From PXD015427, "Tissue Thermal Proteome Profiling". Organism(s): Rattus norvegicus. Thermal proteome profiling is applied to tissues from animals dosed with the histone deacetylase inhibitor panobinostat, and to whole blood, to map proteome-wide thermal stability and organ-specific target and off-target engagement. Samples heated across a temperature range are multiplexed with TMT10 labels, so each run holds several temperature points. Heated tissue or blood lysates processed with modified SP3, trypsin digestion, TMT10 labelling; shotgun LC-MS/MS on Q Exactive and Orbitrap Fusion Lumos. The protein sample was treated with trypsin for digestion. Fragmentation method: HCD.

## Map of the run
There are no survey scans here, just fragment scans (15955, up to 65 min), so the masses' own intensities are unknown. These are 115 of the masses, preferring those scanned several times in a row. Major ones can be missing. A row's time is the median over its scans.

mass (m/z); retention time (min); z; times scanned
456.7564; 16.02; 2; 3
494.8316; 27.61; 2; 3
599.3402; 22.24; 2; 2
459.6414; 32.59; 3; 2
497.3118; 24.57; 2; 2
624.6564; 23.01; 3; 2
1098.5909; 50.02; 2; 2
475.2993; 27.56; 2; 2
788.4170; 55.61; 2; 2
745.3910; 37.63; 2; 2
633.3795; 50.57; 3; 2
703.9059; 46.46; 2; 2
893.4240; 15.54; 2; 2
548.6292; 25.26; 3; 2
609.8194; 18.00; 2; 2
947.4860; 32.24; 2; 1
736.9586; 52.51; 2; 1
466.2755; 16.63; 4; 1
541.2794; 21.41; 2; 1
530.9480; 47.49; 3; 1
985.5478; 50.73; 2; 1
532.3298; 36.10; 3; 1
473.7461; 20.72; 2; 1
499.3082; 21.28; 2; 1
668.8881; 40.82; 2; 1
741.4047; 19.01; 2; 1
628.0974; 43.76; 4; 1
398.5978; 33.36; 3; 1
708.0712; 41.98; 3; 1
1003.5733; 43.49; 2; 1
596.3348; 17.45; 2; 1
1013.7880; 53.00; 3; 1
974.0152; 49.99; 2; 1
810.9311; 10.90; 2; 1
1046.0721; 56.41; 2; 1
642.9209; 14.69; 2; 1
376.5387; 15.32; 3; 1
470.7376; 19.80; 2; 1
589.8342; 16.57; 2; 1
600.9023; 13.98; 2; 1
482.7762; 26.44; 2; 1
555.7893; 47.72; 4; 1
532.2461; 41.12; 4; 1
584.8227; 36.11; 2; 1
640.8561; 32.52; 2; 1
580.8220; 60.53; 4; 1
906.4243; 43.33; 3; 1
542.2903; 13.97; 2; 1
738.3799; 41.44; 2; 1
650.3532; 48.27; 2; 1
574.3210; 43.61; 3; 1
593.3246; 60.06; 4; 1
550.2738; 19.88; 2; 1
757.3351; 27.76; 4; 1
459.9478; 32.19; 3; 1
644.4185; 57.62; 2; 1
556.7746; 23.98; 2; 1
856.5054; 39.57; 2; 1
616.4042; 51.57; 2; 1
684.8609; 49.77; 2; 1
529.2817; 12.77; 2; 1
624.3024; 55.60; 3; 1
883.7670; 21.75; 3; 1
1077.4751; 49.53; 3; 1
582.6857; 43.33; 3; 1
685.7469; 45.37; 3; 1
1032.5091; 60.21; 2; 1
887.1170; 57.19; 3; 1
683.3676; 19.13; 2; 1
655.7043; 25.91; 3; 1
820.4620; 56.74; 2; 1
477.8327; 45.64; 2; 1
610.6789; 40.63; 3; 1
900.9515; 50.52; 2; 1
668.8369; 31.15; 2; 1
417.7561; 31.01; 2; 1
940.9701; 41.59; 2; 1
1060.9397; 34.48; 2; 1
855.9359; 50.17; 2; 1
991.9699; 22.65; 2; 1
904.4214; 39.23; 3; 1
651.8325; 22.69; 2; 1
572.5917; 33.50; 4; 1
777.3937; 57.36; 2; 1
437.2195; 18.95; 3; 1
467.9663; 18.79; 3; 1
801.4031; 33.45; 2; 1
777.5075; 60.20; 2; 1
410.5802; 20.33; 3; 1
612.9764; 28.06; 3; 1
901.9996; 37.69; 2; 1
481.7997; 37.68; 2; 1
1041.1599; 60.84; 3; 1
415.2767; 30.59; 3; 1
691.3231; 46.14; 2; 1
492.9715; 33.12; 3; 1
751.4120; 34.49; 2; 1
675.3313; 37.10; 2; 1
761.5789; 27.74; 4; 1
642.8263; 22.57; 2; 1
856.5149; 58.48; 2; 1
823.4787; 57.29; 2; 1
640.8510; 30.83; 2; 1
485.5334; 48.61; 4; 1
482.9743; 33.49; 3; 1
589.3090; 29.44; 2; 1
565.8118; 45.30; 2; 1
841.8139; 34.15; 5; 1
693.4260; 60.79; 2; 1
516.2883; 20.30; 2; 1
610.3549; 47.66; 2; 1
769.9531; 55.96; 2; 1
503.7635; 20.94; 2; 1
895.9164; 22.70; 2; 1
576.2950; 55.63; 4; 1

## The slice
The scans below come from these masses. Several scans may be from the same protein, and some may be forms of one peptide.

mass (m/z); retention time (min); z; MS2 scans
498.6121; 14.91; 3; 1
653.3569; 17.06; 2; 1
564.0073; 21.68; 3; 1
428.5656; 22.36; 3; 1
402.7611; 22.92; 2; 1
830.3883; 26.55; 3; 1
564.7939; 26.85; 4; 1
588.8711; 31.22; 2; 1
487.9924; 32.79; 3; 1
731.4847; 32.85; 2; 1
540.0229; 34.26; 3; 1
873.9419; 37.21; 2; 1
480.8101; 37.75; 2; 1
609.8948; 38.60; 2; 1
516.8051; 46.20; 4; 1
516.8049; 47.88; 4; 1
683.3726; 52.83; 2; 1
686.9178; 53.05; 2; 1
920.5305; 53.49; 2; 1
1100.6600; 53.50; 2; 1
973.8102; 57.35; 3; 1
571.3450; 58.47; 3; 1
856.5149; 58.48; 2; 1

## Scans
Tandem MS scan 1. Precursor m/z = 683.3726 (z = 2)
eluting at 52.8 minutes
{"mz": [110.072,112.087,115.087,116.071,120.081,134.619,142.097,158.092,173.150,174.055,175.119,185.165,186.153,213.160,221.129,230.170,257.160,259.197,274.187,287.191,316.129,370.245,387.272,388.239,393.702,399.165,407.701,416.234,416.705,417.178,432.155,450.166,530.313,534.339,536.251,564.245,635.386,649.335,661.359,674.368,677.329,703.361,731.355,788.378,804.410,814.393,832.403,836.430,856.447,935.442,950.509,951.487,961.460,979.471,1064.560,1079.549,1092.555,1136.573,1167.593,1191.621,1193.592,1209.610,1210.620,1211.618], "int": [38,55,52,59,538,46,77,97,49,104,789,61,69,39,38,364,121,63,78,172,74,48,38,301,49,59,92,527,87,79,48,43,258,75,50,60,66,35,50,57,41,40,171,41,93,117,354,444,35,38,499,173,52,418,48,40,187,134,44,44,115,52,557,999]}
Putative IDs:
1) (tmt)-GEPW(diox)TFLVR, 0.90
Source protein: Tyrosine-protein phosphatase non-receptor type 6 (Ptpn6, P81718)
Interpreted peaks: 175.119 -> y1; 120.081 -> Imm-F; 416.234 -> b2; 950.509 -> y7; 836.430 -> y6-NH3; 979.471 -> b6; 230.170 -> whole tag; 832.403 -> b5; 388.239 -> a2; 1092.555 -> b7; 287.191 -> b1; 731.355 -> b4; 257.160 -> y2-NH3; 814.393 -> b5-H2O; 158.092 -> y1-NH3; 804.410 -> a5; 417.178 -> internal PW(diox)T; 274.187 -> y2; 534.339 -> y4; 316.129 -> internal PW(diox); 635.386 -> y5; 259.197 -> a1; 185.165 -> internal LV-CO; 564.245 -> internal PW(diox)TF; 399.165 -> internal PW(diox)T-H2O; 674.368 -> precursor-H2O++; 112.087 -> Imm-R-NH3; 961.460 -> b6-H2O; 370.245 -> y3-NH3; 1064.560 -> a7; 1191.621 -> b8; 677.329 -> internal PW(diox)TFL; 703.361 -> a4; 1079.549 -> y8; 213.160 -> internal LV; 387.272 -> y3

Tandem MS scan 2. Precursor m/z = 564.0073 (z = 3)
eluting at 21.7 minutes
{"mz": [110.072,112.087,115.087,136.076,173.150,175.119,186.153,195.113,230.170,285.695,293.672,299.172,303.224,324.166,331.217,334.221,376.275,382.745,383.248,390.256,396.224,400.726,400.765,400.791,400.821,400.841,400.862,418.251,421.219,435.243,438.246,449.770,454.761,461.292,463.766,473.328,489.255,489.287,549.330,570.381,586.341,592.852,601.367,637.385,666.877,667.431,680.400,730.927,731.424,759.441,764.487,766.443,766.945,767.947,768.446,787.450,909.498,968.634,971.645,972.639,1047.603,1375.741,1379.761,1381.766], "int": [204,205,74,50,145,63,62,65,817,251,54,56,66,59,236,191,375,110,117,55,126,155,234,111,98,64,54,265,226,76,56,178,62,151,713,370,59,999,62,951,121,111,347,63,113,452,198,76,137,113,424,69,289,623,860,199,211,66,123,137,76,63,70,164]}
Putative IDs:
1) (tmt)-TSAPPSRPPPPK(tmt), 0.99
Source protein: Bridging integrator 2 (Bin2, Q68FR2)
Interpreted peaks: 489.287 -> b3; 570.381 -> y3; 230.170 -> whole tag; 463.766 -> b7++; 667.431 -> y4; 764.487 -> y5; 376.275 -> y1; 473.328 -> y2; 601.367 -> y9++; 418.251 -> b2; 285.695 -> y3++; 331.217 -> b1; 909.498 -> b7-NH3; 112.087 -> Imm-R-NH3; 680.400 -> y11++; 334.221 -> y4++; 461.292 -> a3; 586.341 -> b4; 592.852 -> y9-NH3++; 382.745 -> y5++; 303.224 -> a1; 195.113 -> internal PP; 454.761 -> b7-H2O++; 438.246 -> internal PPSR; 390.256 -> a2

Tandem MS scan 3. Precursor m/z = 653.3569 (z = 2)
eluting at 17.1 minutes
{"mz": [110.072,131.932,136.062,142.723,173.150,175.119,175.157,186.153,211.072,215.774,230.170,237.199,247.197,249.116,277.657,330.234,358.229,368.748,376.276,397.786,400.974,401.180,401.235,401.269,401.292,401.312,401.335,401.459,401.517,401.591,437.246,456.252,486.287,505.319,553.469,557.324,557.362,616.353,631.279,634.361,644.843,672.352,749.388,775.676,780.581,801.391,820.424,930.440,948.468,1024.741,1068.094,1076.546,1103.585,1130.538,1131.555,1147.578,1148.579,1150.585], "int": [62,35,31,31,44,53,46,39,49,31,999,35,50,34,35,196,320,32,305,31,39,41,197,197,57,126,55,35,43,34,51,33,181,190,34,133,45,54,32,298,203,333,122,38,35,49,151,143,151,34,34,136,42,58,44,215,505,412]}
Putative IDs:
1) (tmt)-QQADEEK(tmt), 0.99
Source protein: Calcium channel flower homolog (Cacfd1, D4A9I3)
Interpreted peaks: 230.170 -> whole tag; 672.352 -> b4; 358.229 -> b1; 376.276 -> y1; 634.361 -> y3; 644.843 -> precursor-NH3++; 330.234 -> a1; 505.319 -> y2; 486.287 -> b2; 820.424 -> y5; 930.440 -> b6; 557.324 -> b3; 749.388 -> y4; 616.353 -> y3-H2O; 801.391 -> b5

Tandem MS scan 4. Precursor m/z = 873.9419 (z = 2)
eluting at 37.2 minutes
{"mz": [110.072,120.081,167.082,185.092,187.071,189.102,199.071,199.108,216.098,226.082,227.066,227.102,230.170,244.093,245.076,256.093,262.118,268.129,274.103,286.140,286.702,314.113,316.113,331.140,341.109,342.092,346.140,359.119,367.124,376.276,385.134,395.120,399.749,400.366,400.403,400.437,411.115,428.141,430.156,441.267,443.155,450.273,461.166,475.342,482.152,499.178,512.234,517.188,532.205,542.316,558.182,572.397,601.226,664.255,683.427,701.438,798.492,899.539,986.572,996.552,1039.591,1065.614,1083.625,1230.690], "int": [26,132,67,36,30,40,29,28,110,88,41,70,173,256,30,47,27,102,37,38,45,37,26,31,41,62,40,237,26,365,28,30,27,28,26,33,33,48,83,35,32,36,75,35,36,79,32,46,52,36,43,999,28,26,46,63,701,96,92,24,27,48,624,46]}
Putative IDs:
1) NEDASFPSTPEPVK(tmt), 0.99
Source protein: Reticulon-4 (Rtn4, Q9JK11)
Interpreted peaks: 572.397 -> y3; 798.492 -> y5; 1083.625 -> y8; 376.276 -> y1; 244.093 -> b2; 359.119 -> b3; 230.170 -> whole tag; 120.081 -> Imm-F; 216.098 -> a2; 268.129 -> internal PST-H2O; 899.539 -> y6; 986.572 -> y7; 226.082 -> b2-H2O; 430.156 -> b4; 499.178 -> b5-H2O; 227.102 -> internal PE; 167.082 -> internal PS-H2O; 701.438 -> y4; 342.092 -> b3-NH3; 1065.614 -> y8-H2O; 256.093 -> internal DAS-H2O; 1230.690 -> y9; 517.188 -> b5; 683.427 -> y4-H2O; 341.109 -> b3-H2O; 227.066 -> b2-NH3; 286.140 -> internal PST; 274.103 -> internal DAS; 542.316 -> y8++; 185.092 -> internal PS; 475.342 -> y2; 512.234 -> internal PSTPE; 187.071 -> internal DA; 245.076 -> internal ED; 199.108 -> internal TP; 664.255 -> b6; 316.113 -> internal EDA

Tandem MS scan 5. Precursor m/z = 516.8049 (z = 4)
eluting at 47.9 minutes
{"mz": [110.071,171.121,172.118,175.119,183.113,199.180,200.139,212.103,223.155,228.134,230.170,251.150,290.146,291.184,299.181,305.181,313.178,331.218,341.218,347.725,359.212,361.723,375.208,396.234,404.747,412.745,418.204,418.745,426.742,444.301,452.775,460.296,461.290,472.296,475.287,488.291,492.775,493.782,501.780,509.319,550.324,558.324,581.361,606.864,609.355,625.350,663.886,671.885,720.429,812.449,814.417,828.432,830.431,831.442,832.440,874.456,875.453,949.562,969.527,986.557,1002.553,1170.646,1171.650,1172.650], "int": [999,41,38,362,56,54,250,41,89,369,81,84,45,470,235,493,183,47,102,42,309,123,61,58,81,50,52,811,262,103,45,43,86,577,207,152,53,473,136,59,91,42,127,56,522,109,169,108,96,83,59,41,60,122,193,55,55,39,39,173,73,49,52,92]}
Putative IDs:
1) (tmt)-ELHINLIP(ox)NK(tmt)QDR, 0.35
2) (tmt)-ELH(ox)INLIPNK(tmt)QDR, 0.20
These differ only in where the modification sits.
Source protein: Heat shock protein HSP 90-alpha (Hsp90aa1, P82995), if the peptide is right
Interpreted peaks (best match): 110.071 -> Imm-H; 418.745 -> b5++; 472.296 -> b2; 609.355 -> b3; 305.181 -> b3++; 228.134 -> internal IN; 175.119 -> y1; 359.212 -> b1; 200.139 -> internal IN-CO; 475.287 -> b6++; 501.780 -> y6++; 581.361 -> a3; 361.723 -> b4++; 671.885 -> y9++; 444.301 -> a2; 341.218 -> internal INL; 223.155 -> internal LH-CO; 251.150 -> internal LH; 230.170 -> whole tag; 1002.553 -> y6; 492.775 -> y6-H2O++; 418.204 -> y3; 331.218 -> a1; 290.146 -> y2; 558.324 -> y7++; 949.562 -> b6

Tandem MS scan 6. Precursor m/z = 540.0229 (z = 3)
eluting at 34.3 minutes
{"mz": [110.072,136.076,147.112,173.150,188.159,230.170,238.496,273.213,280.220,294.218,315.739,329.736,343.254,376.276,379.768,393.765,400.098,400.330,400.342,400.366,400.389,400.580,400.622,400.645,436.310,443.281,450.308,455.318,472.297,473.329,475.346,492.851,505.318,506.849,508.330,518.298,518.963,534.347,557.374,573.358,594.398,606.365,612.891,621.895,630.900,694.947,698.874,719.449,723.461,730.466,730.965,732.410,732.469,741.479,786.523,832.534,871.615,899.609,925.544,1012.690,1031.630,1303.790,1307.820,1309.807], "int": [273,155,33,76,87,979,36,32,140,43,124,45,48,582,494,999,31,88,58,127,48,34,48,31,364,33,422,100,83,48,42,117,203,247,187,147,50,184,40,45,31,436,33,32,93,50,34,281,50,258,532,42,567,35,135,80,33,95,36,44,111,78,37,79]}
Putative IDs:
1) (tmt)-K(tmt)AQIITEK(tmt), 0.99
Source protein: Reticulon-4 (Rtn4, Q9JK11)
Interpreted peaks: 393.765 -> b3++; 230.170 -> whole tag; 376.276 -> y1; 606.365 -> y3; 450.308 -> b4++; 719.449 -> y4; 506.849 -> b5++; 505.318 -> y2; 534.347 -> precursor-NH3+++; 786.523 -> b3; 1031.630 -> y7; 899.609 -> b4; 832.534 -> y5; 329.736 -> b2++; 1012.690 -> b5; 294.218 -> b1++; 557.374 -> b6++; 871.615 -> a4; 612.891 -> b7-H2O++; 621.895 -> b7++

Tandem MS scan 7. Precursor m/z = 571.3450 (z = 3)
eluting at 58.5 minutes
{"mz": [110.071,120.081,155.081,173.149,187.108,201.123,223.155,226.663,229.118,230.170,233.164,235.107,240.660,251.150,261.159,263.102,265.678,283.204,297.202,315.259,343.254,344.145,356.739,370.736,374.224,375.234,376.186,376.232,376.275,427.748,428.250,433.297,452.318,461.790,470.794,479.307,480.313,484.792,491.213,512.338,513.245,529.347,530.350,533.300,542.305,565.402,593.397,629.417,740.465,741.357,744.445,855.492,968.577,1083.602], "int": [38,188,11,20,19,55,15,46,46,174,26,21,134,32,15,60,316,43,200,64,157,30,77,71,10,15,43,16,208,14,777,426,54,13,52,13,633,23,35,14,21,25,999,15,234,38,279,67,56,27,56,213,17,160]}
Putative IDs:
1) (tmt)-IHLFDIDVPGK(tmt), 0.99
Source protein: Omega-amidase NIT2 (Nit2, Q497B0)
Interpreted peaks: 530.350 -> y3; 428.250 -> b5++; 480.313 -> b2; 433.297 -> y2; 265.678 -> y3++; 593.397 -> b3; 542.305 -> b7++; 855.492 -> b5; 376.275 -> y1; 297.202 -> b3++; 120.081 -> Imm-F; 230.170 -> whole tag; 1083.602 -> b7; 343.254 -> b1; 240.660 -> b2++; 370.736 -> b4++; 629.417 -> y4; 315.259 -> a1; 263.102 -> internal FD; 740.465 -> b4; 744.445 -> y5; 201.123 -> internal DI-CO; 452.318 -> a2; 229.118 -> internal DI; 376.186 -> internal LFD; 110.071 -> Imm-H; 565.402 -> a3; 491.213 -> internal FDID; 251.150 -> internal HL; 344.145 -> internal DID; 233.164 -> internal LF-CO; 484.792 -> b6++; 235.107 -> internal FD-CO; 513.245 -> internal HLFD; 968.577 -> b6; 261.159 -> internal LF; 223.155 -> internal HL-CO; 533.300 -> b7-H2O++; 512.338 -> y3-H2O; 155.081 -> internal PG

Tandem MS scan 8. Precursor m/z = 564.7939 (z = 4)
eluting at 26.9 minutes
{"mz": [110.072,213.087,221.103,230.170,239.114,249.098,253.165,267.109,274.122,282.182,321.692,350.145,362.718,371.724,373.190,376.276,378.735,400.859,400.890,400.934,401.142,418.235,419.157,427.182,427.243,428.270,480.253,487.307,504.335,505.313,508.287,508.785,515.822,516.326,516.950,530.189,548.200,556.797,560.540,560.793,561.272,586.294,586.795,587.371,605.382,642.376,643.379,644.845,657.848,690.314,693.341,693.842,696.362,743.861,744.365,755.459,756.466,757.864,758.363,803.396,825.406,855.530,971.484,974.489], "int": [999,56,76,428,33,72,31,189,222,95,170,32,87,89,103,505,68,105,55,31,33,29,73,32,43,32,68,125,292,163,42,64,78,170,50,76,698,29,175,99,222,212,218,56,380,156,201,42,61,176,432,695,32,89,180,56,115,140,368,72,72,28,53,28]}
Putative IDs:
1) (tmt)-SEDELRPDVDEHTQK(tmt), 0.99
Source protein: RALBP1 associated Eps domain containing 1 (Reps1, A0ABK0LDV5)
Interpreted peaks: 110.072 -> Imm-H; 693.842 -> b10++ 13C; 376.276 -> y1; 693.341 -> b10++; 230.170 -> whole tag; 605.382 -> y3; 504.335 -> y2; 561.272 -> b3; 586.795 -> b8++ 13C; 586.294 -> b8++; 267.109 -> internal EH; 690.314 -> b4; 560.540 -> precursor-NH3++++; 757.864 -> b11++; 487.307 -> y2-NH3; 560.793 -> precursor-NH3++++ 13C; 371.724 -> y4++; 362.718 -> y4-H2O++; 221.103 -> internal HT-H2O; 249.098 -> internal EH-H2O; 803.396 -> b5; 480.253 -> b6++; 213.087 -> internal PD; 587.371 -> y3-H2O; 427.243 -> y5-H2O++; 239.114 -> internal HT; 427.182 -> internal PDVD

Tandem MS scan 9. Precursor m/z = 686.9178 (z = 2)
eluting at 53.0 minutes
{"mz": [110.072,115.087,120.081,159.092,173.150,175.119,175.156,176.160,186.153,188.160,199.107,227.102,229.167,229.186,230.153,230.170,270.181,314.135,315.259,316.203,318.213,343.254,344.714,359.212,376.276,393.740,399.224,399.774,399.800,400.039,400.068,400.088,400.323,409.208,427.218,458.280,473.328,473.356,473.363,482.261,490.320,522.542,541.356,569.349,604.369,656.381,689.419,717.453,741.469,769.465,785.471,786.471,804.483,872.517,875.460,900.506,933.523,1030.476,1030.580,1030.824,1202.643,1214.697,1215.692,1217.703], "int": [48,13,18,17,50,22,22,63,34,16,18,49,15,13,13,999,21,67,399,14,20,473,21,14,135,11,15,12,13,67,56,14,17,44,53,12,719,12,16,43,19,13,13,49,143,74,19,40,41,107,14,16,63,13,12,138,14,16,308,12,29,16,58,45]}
Putative IDs:
1) (tmt)-LPESLMPK(tmt), 0.99
Source protein: RALBP1 associated Eps domain containing 1 (Reps1, A0ABK0LDV5)
Interpreted peaks: 230.170 -> whole tag; 473.328 -> y2; 343.254 -> b1; 315.259 -> a1; 1030.580 -> y7; 604.369 -> y3; 900.506 -> b6; 376.276 -> y1; 769.465 -> b5; 656.381 -> b4; 314.135 -> internal PES; 804.483 -> y5; 427.218 -> internal PESL; 227.102 -> internal PE; 569.349 -> b3; 741.469 -> a5; 717.453 -> y4; 199.107 -> internal PE-CO; 786.471 -> y5-H2O; 933.523 -> y6; 541.356 -> a3; 872.517 -> a6; 393.740 -> y5-H2O++

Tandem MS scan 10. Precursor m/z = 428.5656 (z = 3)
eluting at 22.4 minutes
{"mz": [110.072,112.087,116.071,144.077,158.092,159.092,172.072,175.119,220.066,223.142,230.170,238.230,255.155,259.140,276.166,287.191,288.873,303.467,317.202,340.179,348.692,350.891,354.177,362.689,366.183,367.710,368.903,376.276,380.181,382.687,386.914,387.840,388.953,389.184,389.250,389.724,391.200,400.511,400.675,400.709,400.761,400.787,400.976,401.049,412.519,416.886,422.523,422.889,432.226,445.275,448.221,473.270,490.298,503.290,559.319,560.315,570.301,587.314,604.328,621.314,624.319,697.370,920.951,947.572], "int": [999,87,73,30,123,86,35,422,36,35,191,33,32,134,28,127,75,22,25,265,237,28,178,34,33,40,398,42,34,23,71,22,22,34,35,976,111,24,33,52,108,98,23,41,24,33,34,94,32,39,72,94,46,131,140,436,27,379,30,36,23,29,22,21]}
Putative IDs:
1) (tmt)-GWNHGNITR, 0.99
Source protein: Phosphatidylinositol 3,4,5-trisphosphate 5-phosphatase 1 (Inpp5d, P97573)
Interpreted peaks: 110.072 -> Imm-H; 560.315 -> y5; 175.119 -> y1; 587.314 -> b3; 230.170 -> whole tag; 354.177 -> b4-NH3++; 559.319 -> a3; 259.140 -> y2-NH3; 503.290 -> y4; 287.191 -> b1; 158.092 -> y1-NH3; 391.200 -> b5++; 473.270 -> b2; 422.889 -> precursor-NH3+++; 112.087 -> Imm-R-NH3; 159.092 -> Imm-W; 448.221 -> b6++; 445.275 -> a2; 389.250 -> y3; 172.072 -> internal GN; 362.689 -> b4++; 144.077 -> internal GN-CO; 697.370 -> y6; 276.166 -> y2; 382.687 -> b5-NH3++

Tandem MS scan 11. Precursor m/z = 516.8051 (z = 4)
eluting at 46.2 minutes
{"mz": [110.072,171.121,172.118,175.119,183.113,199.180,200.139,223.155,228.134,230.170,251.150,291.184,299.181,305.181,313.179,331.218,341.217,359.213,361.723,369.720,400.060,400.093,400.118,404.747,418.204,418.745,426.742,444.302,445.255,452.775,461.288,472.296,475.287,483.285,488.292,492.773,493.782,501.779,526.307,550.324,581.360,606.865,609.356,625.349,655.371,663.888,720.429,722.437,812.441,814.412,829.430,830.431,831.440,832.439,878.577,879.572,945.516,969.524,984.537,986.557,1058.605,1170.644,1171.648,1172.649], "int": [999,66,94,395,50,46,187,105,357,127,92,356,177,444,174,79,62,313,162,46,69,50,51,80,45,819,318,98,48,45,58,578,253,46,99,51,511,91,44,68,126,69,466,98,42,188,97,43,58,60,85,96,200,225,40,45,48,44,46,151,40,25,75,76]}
Putative IDs:
1) (tmt)-ELH(ox)INLIPNK(tmt)QDR, 0.65
Source protein: Heat shock protein HSP 90-alpha (Hsp90aa1, P82995), if the peptide is right
Interpreted peaks: 110.072 -> Imm-H; 472.296 -> b2; 493.782 -> y6++; 175.119 -> y1; 228.134 -> internal IN; 426.742 -> b5++; 359.213 -> b1; 663.888 -> y9++; 200.139 -> internal IN-CO; 313.179 -> b3++; 986.557 -> y6; 230.170 -> whole tag; 625.349 -> b3; 444.302 -> a2; 720.429 -> y10++; 331.218 -> a1; 606.865 -> y8++; 550.324 -> y7++; 341.217 -> internal INL; 812.441 -> internal PNK(tmt)QD; 445.255 -> y5++; 483.285 -> b6++; 369.720 -> b4++; 418.204 -> y3; 969.524 -> y6-NH3; 655.371 -> y9-NH3++

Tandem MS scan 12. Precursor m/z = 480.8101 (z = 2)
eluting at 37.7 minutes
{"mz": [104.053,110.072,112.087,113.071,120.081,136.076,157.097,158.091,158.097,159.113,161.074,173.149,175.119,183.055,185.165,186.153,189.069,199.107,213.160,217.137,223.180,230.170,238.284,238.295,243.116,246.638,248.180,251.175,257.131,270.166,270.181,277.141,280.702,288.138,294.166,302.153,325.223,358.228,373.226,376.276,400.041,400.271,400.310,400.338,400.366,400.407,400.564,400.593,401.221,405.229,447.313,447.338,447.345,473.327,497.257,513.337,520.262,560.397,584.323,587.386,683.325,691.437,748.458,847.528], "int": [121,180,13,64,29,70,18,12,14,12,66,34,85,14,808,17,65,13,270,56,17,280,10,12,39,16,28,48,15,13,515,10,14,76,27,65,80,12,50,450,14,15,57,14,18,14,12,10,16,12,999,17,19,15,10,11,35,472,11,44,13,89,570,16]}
Putative IDs:
1) IVGMIAK(tmt), 0.99
Source protein: AP-3 complex subunit beta (Ap3b1, A0ABK0LIE5)
Interpreted peaks: 447.313 -> y2; 185.165 -> a2; 748.458 -> y5; 270.181 -> b3; 560.397 -> y3; 376.276 -> y1; 230.170 -> whole tag; 213.160 -> b2; 104.053 -> Imm-M; 691.437 -> y4; 288.138 -> internal VGM; 161.074 -> internal GM-CO; 189.069 -> internal GM; 302.153 -> internal GMI; 373.226 -> a4; 157.097 -> internal VG; 847.528 -> y6; 401.221 -> b4

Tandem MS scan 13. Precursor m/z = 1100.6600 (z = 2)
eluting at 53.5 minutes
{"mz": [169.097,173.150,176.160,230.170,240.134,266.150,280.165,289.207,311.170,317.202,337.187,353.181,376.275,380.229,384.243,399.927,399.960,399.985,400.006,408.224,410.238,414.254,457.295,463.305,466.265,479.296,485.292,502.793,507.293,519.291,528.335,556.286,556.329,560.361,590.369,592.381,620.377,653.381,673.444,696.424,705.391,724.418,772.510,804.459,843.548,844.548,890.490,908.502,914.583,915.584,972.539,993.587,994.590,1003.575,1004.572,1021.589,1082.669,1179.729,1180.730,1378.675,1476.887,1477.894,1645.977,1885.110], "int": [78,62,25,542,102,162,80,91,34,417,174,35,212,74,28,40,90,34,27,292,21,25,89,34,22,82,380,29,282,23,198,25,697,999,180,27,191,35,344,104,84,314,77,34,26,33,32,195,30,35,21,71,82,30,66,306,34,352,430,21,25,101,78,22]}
Putative IDs:
1) (tmt)-SPAAPAPSLPPAAAVLPSK(tmt), 0.99
Source protein: Reticulon-4 (Rtn4, Q9JK11)
Interpreted peaks: 560.361 -> y3; 556.329 -> b4; 230.170 -> whole tag; 1180.730 -> y10 13C; 317.202 -> b1; 485.292 -> b3; 1179.729 -> y10; 673.444 -> y4; 724.418 -> b6; 1021.589 -> b9; 408.224 -> internal PAAPA; 507.293 -> internal PPAAAV; 376.275 -> y1; 528.335 -> a4; 908.502 -> b8; 590.369 -> y10++; 337.187 -> internal PAAP; 266.150 -> internal PAP; 696.424 -> a6; 240.134 -> internal PAA; 289.207 -> a1; 457.295 -> a3; 994.590 -> a9 13C; 169.097 -> internal PA; 772.510 -> y5; 993.587 -> a9; 653.381 -> b5; 353.181 -> internal PAPS; 915.584 -> y7 13C; 463.305 -> y2; 1082.669 -> y9; 311.170 -> internal AAPA; 890.490 -> b8-H2O; 1003.575 -> b9-H2O; 914.583 -> y7; 843.548 -> y6; 414.254 -> b2; 1476.887 -> y13; 466.265 -> internal PAPSL; 410.238 -> internal PAAAV

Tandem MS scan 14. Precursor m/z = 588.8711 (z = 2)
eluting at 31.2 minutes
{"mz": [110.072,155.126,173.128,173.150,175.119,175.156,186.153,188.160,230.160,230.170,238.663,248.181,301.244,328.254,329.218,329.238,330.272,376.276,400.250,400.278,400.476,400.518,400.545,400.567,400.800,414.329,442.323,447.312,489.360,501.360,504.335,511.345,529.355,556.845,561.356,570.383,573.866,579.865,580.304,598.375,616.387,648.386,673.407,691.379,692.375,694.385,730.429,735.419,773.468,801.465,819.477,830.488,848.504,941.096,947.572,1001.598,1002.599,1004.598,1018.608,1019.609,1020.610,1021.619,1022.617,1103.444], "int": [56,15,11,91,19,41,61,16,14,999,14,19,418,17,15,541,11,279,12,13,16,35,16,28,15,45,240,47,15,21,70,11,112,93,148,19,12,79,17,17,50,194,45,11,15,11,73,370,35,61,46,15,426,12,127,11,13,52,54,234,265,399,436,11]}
Putative IDs:
1) (tmt)-VLSSGGAK(tmt), 0.99
Source protein: Agrin (Agrn, P25304)
Interpreted peaks: 230.170 -> whole tag; 329.238 -> b1; 848.504 -> y7; 301.244 -> a1; 735.419 -> y6; 376.276 -> y1; 442.323 -> b2; 648.386 -> y5; 561.356 -> y4; 529.355 -> b3; 579.865 -> precursor-H2O++; 730.429 -> b6; 504.335 -> y3; 801.465 -> b7; 616.387 -> b4; 447.312 -> y2; 673.407 -> b5; 414.329 -> a2; 773.468 -> a7; 501.360 -> a3; 598.375 -> b4-H2O; 830.488 -> y7-H2O; 511.345 -> b3-H2O

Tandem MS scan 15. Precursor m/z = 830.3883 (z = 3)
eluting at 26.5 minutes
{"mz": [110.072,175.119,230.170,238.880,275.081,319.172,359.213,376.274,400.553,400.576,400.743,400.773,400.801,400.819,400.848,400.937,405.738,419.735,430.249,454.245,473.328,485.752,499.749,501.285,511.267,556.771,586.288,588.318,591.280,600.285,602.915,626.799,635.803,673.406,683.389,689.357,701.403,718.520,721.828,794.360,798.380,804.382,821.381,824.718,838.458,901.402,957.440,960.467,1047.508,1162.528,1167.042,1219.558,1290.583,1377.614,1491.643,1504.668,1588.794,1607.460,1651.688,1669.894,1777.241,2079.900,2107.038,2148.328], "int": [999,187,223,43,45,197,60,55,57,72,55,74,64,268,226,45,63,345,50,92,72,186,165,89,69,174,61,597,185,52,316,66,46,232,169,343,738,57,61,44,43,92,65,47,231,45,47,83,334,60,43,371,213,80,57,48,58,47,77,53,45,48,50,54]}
Putative IDs:
1) (tmt)-EAASIHC(cam)NSAGDSGVDLQEGSR, 0.99
Source protein: Transforming, acidic coiled-coil containing protein 1 (Tacc1, A0ABK0LGK2)
Interpreted peaks: 110.072 -> Imm-H; 701.403 -> b5; 588.318 -> b4; 1219.558 -> y12; 419.735 -> b6++; 689.357 -> y6; 1047.508 -> y10; 673.406 -> a5; 838.458 -> b6; 230.170 -> whole tag; 1290.583 -> y13; 319.172 -> y3; 175.119 -> y1; 591.280 -> b9-H2O++; 556.771 -> b8++; 683.389 -> b5-H2O; 499.749 -> b7++; 804.382 -> y7; 501.285 -> b3; 960.467 -> y9; 1377.614 -> y14; 1651.688 -> y16; 626.799 -> b10-H2O++; 721.828 -> b12++; 359.213 -> b1; 1162.528 -> y11; 1491.643 -> y15; 600.285 -> b9++; 430.249 -> b2; 957.440 -> b17++; 824.718 -> precursor-NH3+++; 635.803 -> b10++; 275.081 -> internal C(cam)N

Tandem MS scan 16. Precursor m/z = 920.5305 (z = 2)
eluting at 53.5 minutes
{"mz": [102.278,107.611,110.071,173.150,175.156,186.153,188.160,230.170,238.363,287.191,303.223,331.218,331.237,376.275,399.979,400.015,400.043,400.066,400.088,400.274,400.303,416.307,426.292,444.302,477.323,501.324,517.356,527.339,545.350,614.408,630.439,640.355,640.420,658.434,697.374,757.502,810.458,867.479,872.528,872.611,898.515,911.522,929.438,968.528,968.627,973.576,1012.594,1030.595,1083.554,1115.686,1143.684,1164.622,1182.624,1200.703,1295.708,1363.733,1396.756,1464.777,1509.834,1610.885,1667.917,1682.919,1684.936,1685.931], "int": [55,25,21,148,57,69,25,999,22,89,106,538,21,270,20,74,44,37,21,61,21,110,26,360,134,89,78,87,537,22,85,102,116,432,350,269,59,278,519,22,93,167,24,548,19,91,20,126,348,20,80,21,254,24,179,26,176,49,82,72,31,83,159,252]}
Putative IDs:
1) (tmt)-TLTIVDTGIGM(diox)TK(tmt), 0.45
2) (tmt)-TLTLVDTGIGM(diox)TK(tmt), 0.45
The I/L forms fit the peaks equally well.
Source protein: Heat shock protein HSP 90-alpha (Hsp90aa1, P82995) (or a close relative)
Interpreted peaks (best match): 230.170 -> whole tag; 968.528 -> y7; 331.218 -> b1; 545.350 -> b3; 872.528 -> b6; 658.434 -> b4; 444.302 -> b2; 697.374 -> y4; 1083.554 -> y8; 867.479 -> y6; 376.275 -> y1; 757.502 -> b5; 1182.624 -> y9; 1295.708 -> y10; 1396.756 -> y11; 911.522 -> precursor-H2O++; 477.323 -> y2; 1030.595 -> b8; 640.420 -> b4-H2O; 416.307 -> a2; 303.223 -> a1; 640.355 -> y3; 973.576 -> b7; 527.339 -> b3-H2O; 630.439 -> a4; 1509.834 -> y12; 1143.684 -> b9; 517.356 -> a3; 810.458 -> y5; 1464.777 -> b12; 1363.733 -> b11; 426.292 -> b2-H2O; 1200.703 -> b10; 1164.622 -> y9-H2O; 1115.686 -> a9; 1012.594 -> b8-H2O

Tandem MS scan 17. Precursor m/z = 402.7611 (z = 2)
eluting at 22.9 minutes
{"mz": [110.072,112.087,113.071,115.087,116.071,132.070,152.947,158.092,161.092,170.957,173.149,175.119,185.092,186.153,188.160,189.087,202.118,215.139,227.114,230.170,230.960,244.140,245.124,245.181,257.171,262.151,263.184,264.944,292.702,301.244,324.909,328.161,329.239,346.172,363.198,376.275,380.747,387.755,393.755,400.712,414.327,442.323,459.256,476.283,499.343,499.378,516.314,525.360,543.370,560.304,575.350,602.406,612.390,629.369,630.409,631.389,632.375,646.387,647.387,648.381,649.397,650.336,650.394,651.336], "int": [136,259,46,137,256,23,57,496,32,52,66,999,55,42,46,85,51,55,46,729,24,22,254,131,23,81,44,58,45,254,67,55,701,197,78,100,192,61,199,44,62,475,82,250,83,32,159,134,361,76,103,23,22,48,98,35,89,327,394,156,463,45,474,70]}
Putative IDs: no peptide assigned

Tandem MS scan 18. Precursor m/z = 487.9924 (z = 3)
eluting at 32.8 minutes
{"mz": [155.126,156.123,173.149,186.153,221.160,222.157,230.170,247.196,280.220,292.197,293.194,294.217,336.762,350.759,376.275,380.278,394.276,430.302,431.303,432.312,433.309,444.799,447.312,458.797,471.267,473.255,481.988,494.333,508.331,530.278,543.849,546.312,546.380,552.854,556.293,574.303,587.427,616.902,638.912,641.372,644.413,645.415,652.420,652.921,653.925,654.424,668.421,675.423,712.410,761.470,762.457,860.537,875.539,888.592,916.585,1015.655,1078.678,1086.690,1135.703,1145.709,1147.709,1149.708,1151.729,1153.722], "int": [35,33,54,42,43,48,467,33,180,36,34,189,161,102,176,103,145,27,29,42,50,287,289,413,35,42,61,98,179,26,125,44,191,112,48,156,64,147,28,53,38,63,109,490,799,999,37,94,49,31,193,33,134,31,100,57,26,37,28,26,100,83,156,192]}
Putative IDs:
1) (tmt)-K(tmt)LSEVAK(tmt), 0.99
Source protein: Omega-amidase NIT2 (Nit2, Q497B0)
Interpreted peaks: 230.170 -> whole tag; 458.797 -> b4++; 447.312 -> y2; 762.457 -> y5; 546.380 -> y3; 294.217 -> b1++; 508.331 -> b5++; 376.275 -> y1; 394.276 -> b3++; 875.539 -> y6; 543.849 -> b6++; 350.759 -> b2++; 916.585 -> b4; 675.423 -> y4; 587.427 -> b1; 481.988 -> precursor-H2O+++; 1015.655 -> b5; 1086.690 -> b6; 888.592 -> a4

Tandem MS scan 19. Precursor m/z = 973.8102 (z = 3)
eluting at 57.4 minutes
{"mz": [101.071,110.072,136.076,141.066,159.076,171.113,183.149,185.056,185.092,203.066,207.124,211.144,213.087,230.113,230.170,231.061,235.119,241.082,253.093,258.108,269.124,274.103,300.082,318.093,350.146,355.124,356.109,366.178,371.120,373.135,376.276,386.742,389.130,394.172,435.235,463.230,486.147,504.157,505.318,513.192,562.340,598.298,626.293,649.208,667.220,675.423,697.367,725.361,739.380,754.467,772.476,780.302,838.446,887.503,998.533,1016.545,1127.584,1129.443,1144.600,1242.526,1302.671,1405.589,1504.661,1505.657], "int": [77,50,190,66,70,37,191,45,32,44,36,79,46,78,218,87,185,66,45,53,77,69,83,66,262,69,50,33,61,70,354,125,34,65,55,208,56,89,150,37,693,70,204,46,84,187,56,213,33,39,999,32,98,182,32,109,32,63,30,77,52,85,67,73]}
Putative IDs:
1) DDSADYIPHDIYVIGTQEDPLGEK(tmt), 0.99
Source protein: Phosphatidylinositol 3,4,5-trisphosphate 5-phosphatase 1 (Inpp5d, P97573)
Interpreted peaks: 772.476 -> y5; 562.340 -> y3; 376.276 -> y1; 350.146 -> internal PHD; 230.170 -> whole tag; 725.361 -> internal PHDIYV; 463.230 -> internal IPHD; 626.293 -> internal PHDIY; 183.149 -> internal IP-CO; 136.076 -> Imm-Y; 675.423 -> y4; 235.119 -> internal PH; 887.503 -> y6; 505.318 -> y2; 386.742 -> y5++; 1016.545 -> y7; 504.157 -> b5; 231.061 -> b2; 1405.589 -> b12; 667.220 -> b6; 300.082 -> b3-H2O; 211.144 -> internal IP; 230.113 -> internal TQ; 1242.526 -> b11; 101.071 -> Imm-Q; 1505.657 -> b13 13C; 159.076 -> internal SA; 373.135 -> internal QED; 274.103 -> internal DSA; 355.124 -> internal QED-H2O; 1504.661 -> b13; 318.093 -> b3; 141.066 -> internal SA-H2O; 1129.443 -> b10; 371.120 -> b4-H2O; 486.147 -> b5-H2O; 258.108 -> internal QE; 1302.671 -> y10; 110.072 -> Imm-H; 213.087 -> internal DP; 649.208 -> b6-H2O; 253.093 -> internal HD; 203.066 -> a2; 754.467 -> y5-H2O; 171.113 -> internal IG; 207.124 -> internal PH-CO; 389.130 -> b4; 366.178 -> internal HDI; 1127.584 -> y8-NH3; 998.533 -> y7-H2O; 780.302 -> b7; 185.092 -> internal DP-CO; 1144.600 -> y8

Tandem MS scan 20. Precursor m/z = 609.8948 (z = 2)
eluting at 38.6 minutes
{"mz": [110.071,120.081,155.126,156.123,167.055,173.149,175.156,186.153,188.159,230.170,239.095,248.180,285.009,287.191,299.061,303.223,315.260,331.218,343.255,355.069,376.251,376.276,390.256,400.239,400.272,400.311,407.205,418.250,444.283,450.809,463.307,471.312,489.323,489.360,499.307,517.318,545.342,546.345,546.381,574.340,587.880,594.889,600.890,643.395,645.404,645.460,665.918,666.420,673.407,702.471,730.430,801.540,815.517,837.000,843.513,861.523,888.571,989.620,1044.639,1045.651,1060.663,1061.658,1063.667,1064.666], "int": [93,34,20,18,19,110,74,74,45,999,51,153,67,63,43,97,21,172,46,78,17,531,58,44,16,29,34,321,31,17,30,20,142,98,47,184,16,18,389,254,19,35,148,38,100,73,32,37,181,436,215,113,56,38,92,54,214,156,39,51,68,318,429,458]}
Putative IDs:
1) (tmt)-TSVGVGLK(tmt), 0.99
Source protein: Agrin (Agrn, P25304)
Interpreted peaks: 230.170 -> whole tag; 376.276 -> y1; 702.471 -> y5; 546.381 -> y3; 418.250 -> b2; 574.340 -> b4; 730.430 -> b6; 888.571 -> y7; 517.318 -> b3; 673.407 -> b5; 331.218 -> b1; 600.890 -> precursor-H2O++; 489.323 -> a3; 801.540 -> y6; 489.360 -> y2; 303.223 -> a1; 843.513 -> b7; 390.256 -> a2; 815.517 -> a7; 499.307 -> b3-H2O; 400.239 -> b2-H2O; 546.345 -> a4

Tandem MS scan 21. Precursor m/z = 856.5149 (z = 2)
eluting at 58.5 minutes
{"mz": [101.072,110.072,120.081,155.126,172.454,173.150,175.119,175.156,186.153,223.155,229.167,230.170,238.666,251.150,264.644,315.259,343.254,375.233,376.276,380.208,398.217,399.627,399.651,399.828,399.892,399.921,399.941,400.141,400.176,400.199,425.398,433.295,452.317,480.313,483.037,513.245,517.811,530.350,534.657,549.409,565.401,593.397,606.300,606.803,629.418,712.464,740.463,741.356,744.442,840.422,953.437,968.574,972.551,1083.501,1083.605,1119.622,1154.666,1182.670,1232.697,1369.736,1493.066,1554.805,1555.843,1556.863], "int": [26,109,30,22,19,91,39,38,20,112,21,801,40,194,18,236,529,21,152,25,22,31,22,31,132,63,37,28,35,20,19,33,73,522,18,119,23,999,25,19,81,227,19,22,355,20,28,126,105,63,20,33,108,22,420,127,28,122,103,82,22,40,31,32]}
Same neutral mass as scan 7, in a different charge state and at about the same time. Shared peaks include that scan's b4, b6, b7, y1, y2, y3, y4 and y5.
Putative IDs:
1) (tmt)-IHLFDIDVPGK(tmt), 0.99
Source protein: Omega-amidase NIT2 (Nit2, Q497B0)
Interpreted peaks: 530.350 -> y3; 230.170 -> whole tag; 343.254 -> b1; 480.313 -> b2; 1083.605 -> b7; 629.418 -> y4; 315.259 -> a1; 593.397 -> b3; 251.150 -> internal HL; 376.276 -> y1; 1119.622 -> y8; 1182.670 -> b8; 513.245 -> internal HLFD; 223.155 -> internal HL-CO; 110.072 -> Imm-H; 972.551 -> y7; 744.442 -> y5; 1232.697 -> y9; 565.401 -> a3; 452.317 -> a2; 433.295 -> y2; 968.574 -> b6; 120.081 -> Imm-F; 740.463 -> b4; 398.217 -> internal HLF

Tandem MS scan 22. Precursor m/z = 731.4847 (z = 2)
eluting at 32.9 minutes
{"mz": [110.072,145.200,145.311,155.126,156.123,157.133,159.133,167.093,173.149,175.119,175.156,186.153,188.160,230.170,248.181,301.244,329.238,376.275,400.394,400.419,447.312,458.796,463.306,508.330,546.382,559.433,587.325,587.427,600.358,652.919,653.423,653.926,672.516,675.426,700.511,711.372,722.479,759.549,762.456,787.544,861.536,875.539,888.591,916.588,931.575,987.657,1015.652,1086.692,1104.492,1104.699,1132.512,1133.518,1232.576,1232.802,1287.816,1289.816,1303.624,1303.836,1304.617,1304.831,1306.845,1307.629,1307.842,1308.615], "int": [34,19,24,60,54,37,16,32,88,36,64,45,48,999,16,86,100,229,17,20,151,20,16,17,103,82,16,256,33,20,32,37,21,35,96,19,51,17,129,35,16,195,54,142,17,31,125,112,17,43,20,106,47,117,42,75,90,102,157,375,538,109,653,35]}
The same neutral mass as scan 18, in a different charge state and at about the same time. The peaks in common include that scan's b5++, b6, y1, y2, y3, y4, y5 and y6.
Putative IDs:
1) (tmt)-K(tmt)LSEVAK(tmt), 0.99
Source protein: Omega-amidase NIT2 (Nit2, Q497B0)
Interpreted peaks: 230.170 -> whole tag; 587.427 -> b1; 376.275 -> y1; 875.539 -> y6; 447.312 -> y2; 916.588 -> b4; 762.456 -> y5; 1015.652 -> b5; 1086.692 -> b6; 546.382 -> y3; 700.511 -> b2; 559.433 -> a1; 888.591 -> a4; 722.479 -> precursor-H2O++; 675.426 -> y4; 787.544 -> b3; 987.657 -> a5; 672.516 -> a2; 458.796 -> b4++; 508.330 -> b5++; 759.549 -> a3

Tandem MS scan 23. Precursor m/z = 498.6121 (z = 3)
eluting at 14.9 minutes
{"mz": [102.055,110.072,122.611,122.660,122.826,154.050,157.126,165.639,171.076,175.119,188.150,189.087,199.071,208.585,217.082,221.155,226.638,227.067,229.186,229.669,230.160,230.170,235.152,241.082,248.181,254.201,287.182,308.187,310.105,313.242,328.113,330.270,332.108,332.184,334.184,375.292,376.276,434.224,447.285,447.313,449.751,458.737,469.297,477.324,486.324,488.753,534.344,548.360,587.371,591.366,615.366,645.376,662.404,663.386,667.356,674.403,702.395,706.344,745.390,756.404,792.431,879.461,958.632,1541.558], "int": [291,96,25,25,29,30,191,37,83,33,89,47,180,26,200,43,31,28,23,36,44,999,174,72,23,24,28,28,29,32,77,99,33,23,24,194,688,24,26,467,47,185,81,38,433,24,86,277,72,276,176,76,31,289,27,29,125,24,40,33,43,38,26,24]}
Putative IDs:
1) K(tmt)QESEDTAK(tmt), 0.98
Source protein: Tyrosine-protein phosphatase non-receptor type 6 (Ptpn6, P81718)
Interpreted peaks: 230.170 -> whole tag; 376.276 -> y1; 447.313 -> y2; 486.324 -> b2; 102.055 -> Imm-E; 663.386 -> y4; 548.360 -> y3; 217.082 -> internal ES; 199.071 -> internal ES-H2O; 615.366 -> b3; 235.152 -> b2-NH3++; 702.395 -> b4; 330.270 -> a1; 469.297 -> b2-NH3; 645.376 -> y4-H2O; 587.371 -> a3; 189.087 -> internal ES-CO; 792.431 -> y5; 879.461 -> y6; 332.108 -> internal SED; 674.403 -> a4; 308.187 -> b3++

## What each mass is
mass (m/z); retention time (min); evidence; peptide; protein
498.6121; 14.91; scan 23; K(tmt)QESEDTAK(tmt); Ptpn6
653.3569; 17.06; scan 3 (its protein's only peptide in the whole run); (tmt)-QQADEEK(tmt); Cacfd1 (rests on one peptide)
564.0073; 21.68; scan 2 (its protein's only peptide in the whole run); (tmt)-TSAPPSRPPPPK(tmt); Bin2 (rests on one peptide)
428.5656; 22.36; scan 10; (tmt)-GWNHGNITR; Inpp5d
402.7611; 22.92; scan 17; no label; -
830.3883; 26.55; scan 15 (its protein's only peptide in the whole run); (tmt)-EAASIHC(cam)NSAGDSGVDLQEGSR; Tacc1 (rests on one peptide)
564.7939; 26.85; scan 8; (tmt)-SEDELRPDVDEHTQK(tmt); Reps1
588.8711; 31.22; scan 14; (tmt)-VLSSGGAK(tmt); Agrn
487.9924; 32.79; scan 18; (tmt)-K(tmt)LSEVAK(tmt); Nit2
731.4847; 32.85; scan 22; (tmt)-K(tmt)LSEVAK(tmt); Nit2
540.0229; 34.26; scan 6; (tmt)-K(tmt)AQIITEK(tmt); Rtn4
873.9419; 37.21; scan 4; NEDASFPSTPEPVK(tmt); Rtn4
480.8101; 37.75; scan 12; IVGMIAK(tmt); Ap3b1
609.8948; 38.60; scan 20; (tmt)-TSVGVGLK(tmt); Agrn
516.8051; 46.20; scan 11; (tmt)-ELH(ox)INLIPNK(tmt)QDR (uncertain); Hsp90aa1, if the peptide is right
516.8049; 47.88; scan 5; (tmt)-ELHINLIP(ox)NK(tmt)QDR (only a guess); Hsp90aa1, if the peptide is right
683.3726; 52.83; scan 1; (tmt)-GEPW(diox)TFLVR; Ptpn6
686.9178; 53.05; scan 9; (tmt)-LPESLMPK(tmt); Reps1
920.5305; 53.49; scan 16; (tmt)-TLTIVDTGIGM(diox)TK(tmt) (I or L uncertain); Hsp90aa1 (or a close relative)
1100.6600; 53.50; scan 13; (tmt)-SPAAPAPSLPPAAAVLPSK(tmt); Rtn4
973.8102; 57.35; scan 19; DDSADYIPHDIYVIGTQEDPLGEK(tmt); Inpp5d
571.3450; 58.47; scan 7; (tmt)-IHLFDIDVPGK(tmt); Nit2
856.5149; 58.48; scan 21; (tmt)-IHLFDIDVPGK(tmt); Nit2

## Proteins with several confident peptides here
- Scans 1 and 23: 2 peptides of Tyrosine-protein phosphatase non-receptor type 6 (Ptpn6, P81718). These scans cover residues 130-138 and 235-243 of its 613 residues.
- Scans 4, 6 and 13: 3 peptides of Reticulon-4 (Rtn4, Q9JK11). These scans cover residues 111-129, 421-434 and 479-486 of its 1163 residues.
- Scans 7, 18, 21 and 22: 2 peptides of Omega-amidase NIT2 (Nit2, Q497B0). These scans cover residues 68-74 and 113-123 of its 276 residues.
- Scans 8 and 9: 2 peptides of RALBP1 associated Eps domain containing 1 (Reps1, A0ABK0LDV5). These scans cover residues 363-370 and 709-723 of its 796 residues.
- Scans 10 and 19: 2 peptides of Phosphatidylinositol 3,4,5-trisphosphate 5-phosphatase 1 (Inpp5d, P97573). These scans cover residues 7-15 and 438-461 of its 1190 residues.
- Scans 14 and 20: 2 peptides of Agrin (Agrn, P25304). These scans cover residues 1401-1408 and 1496-1503 of its 1959 residues.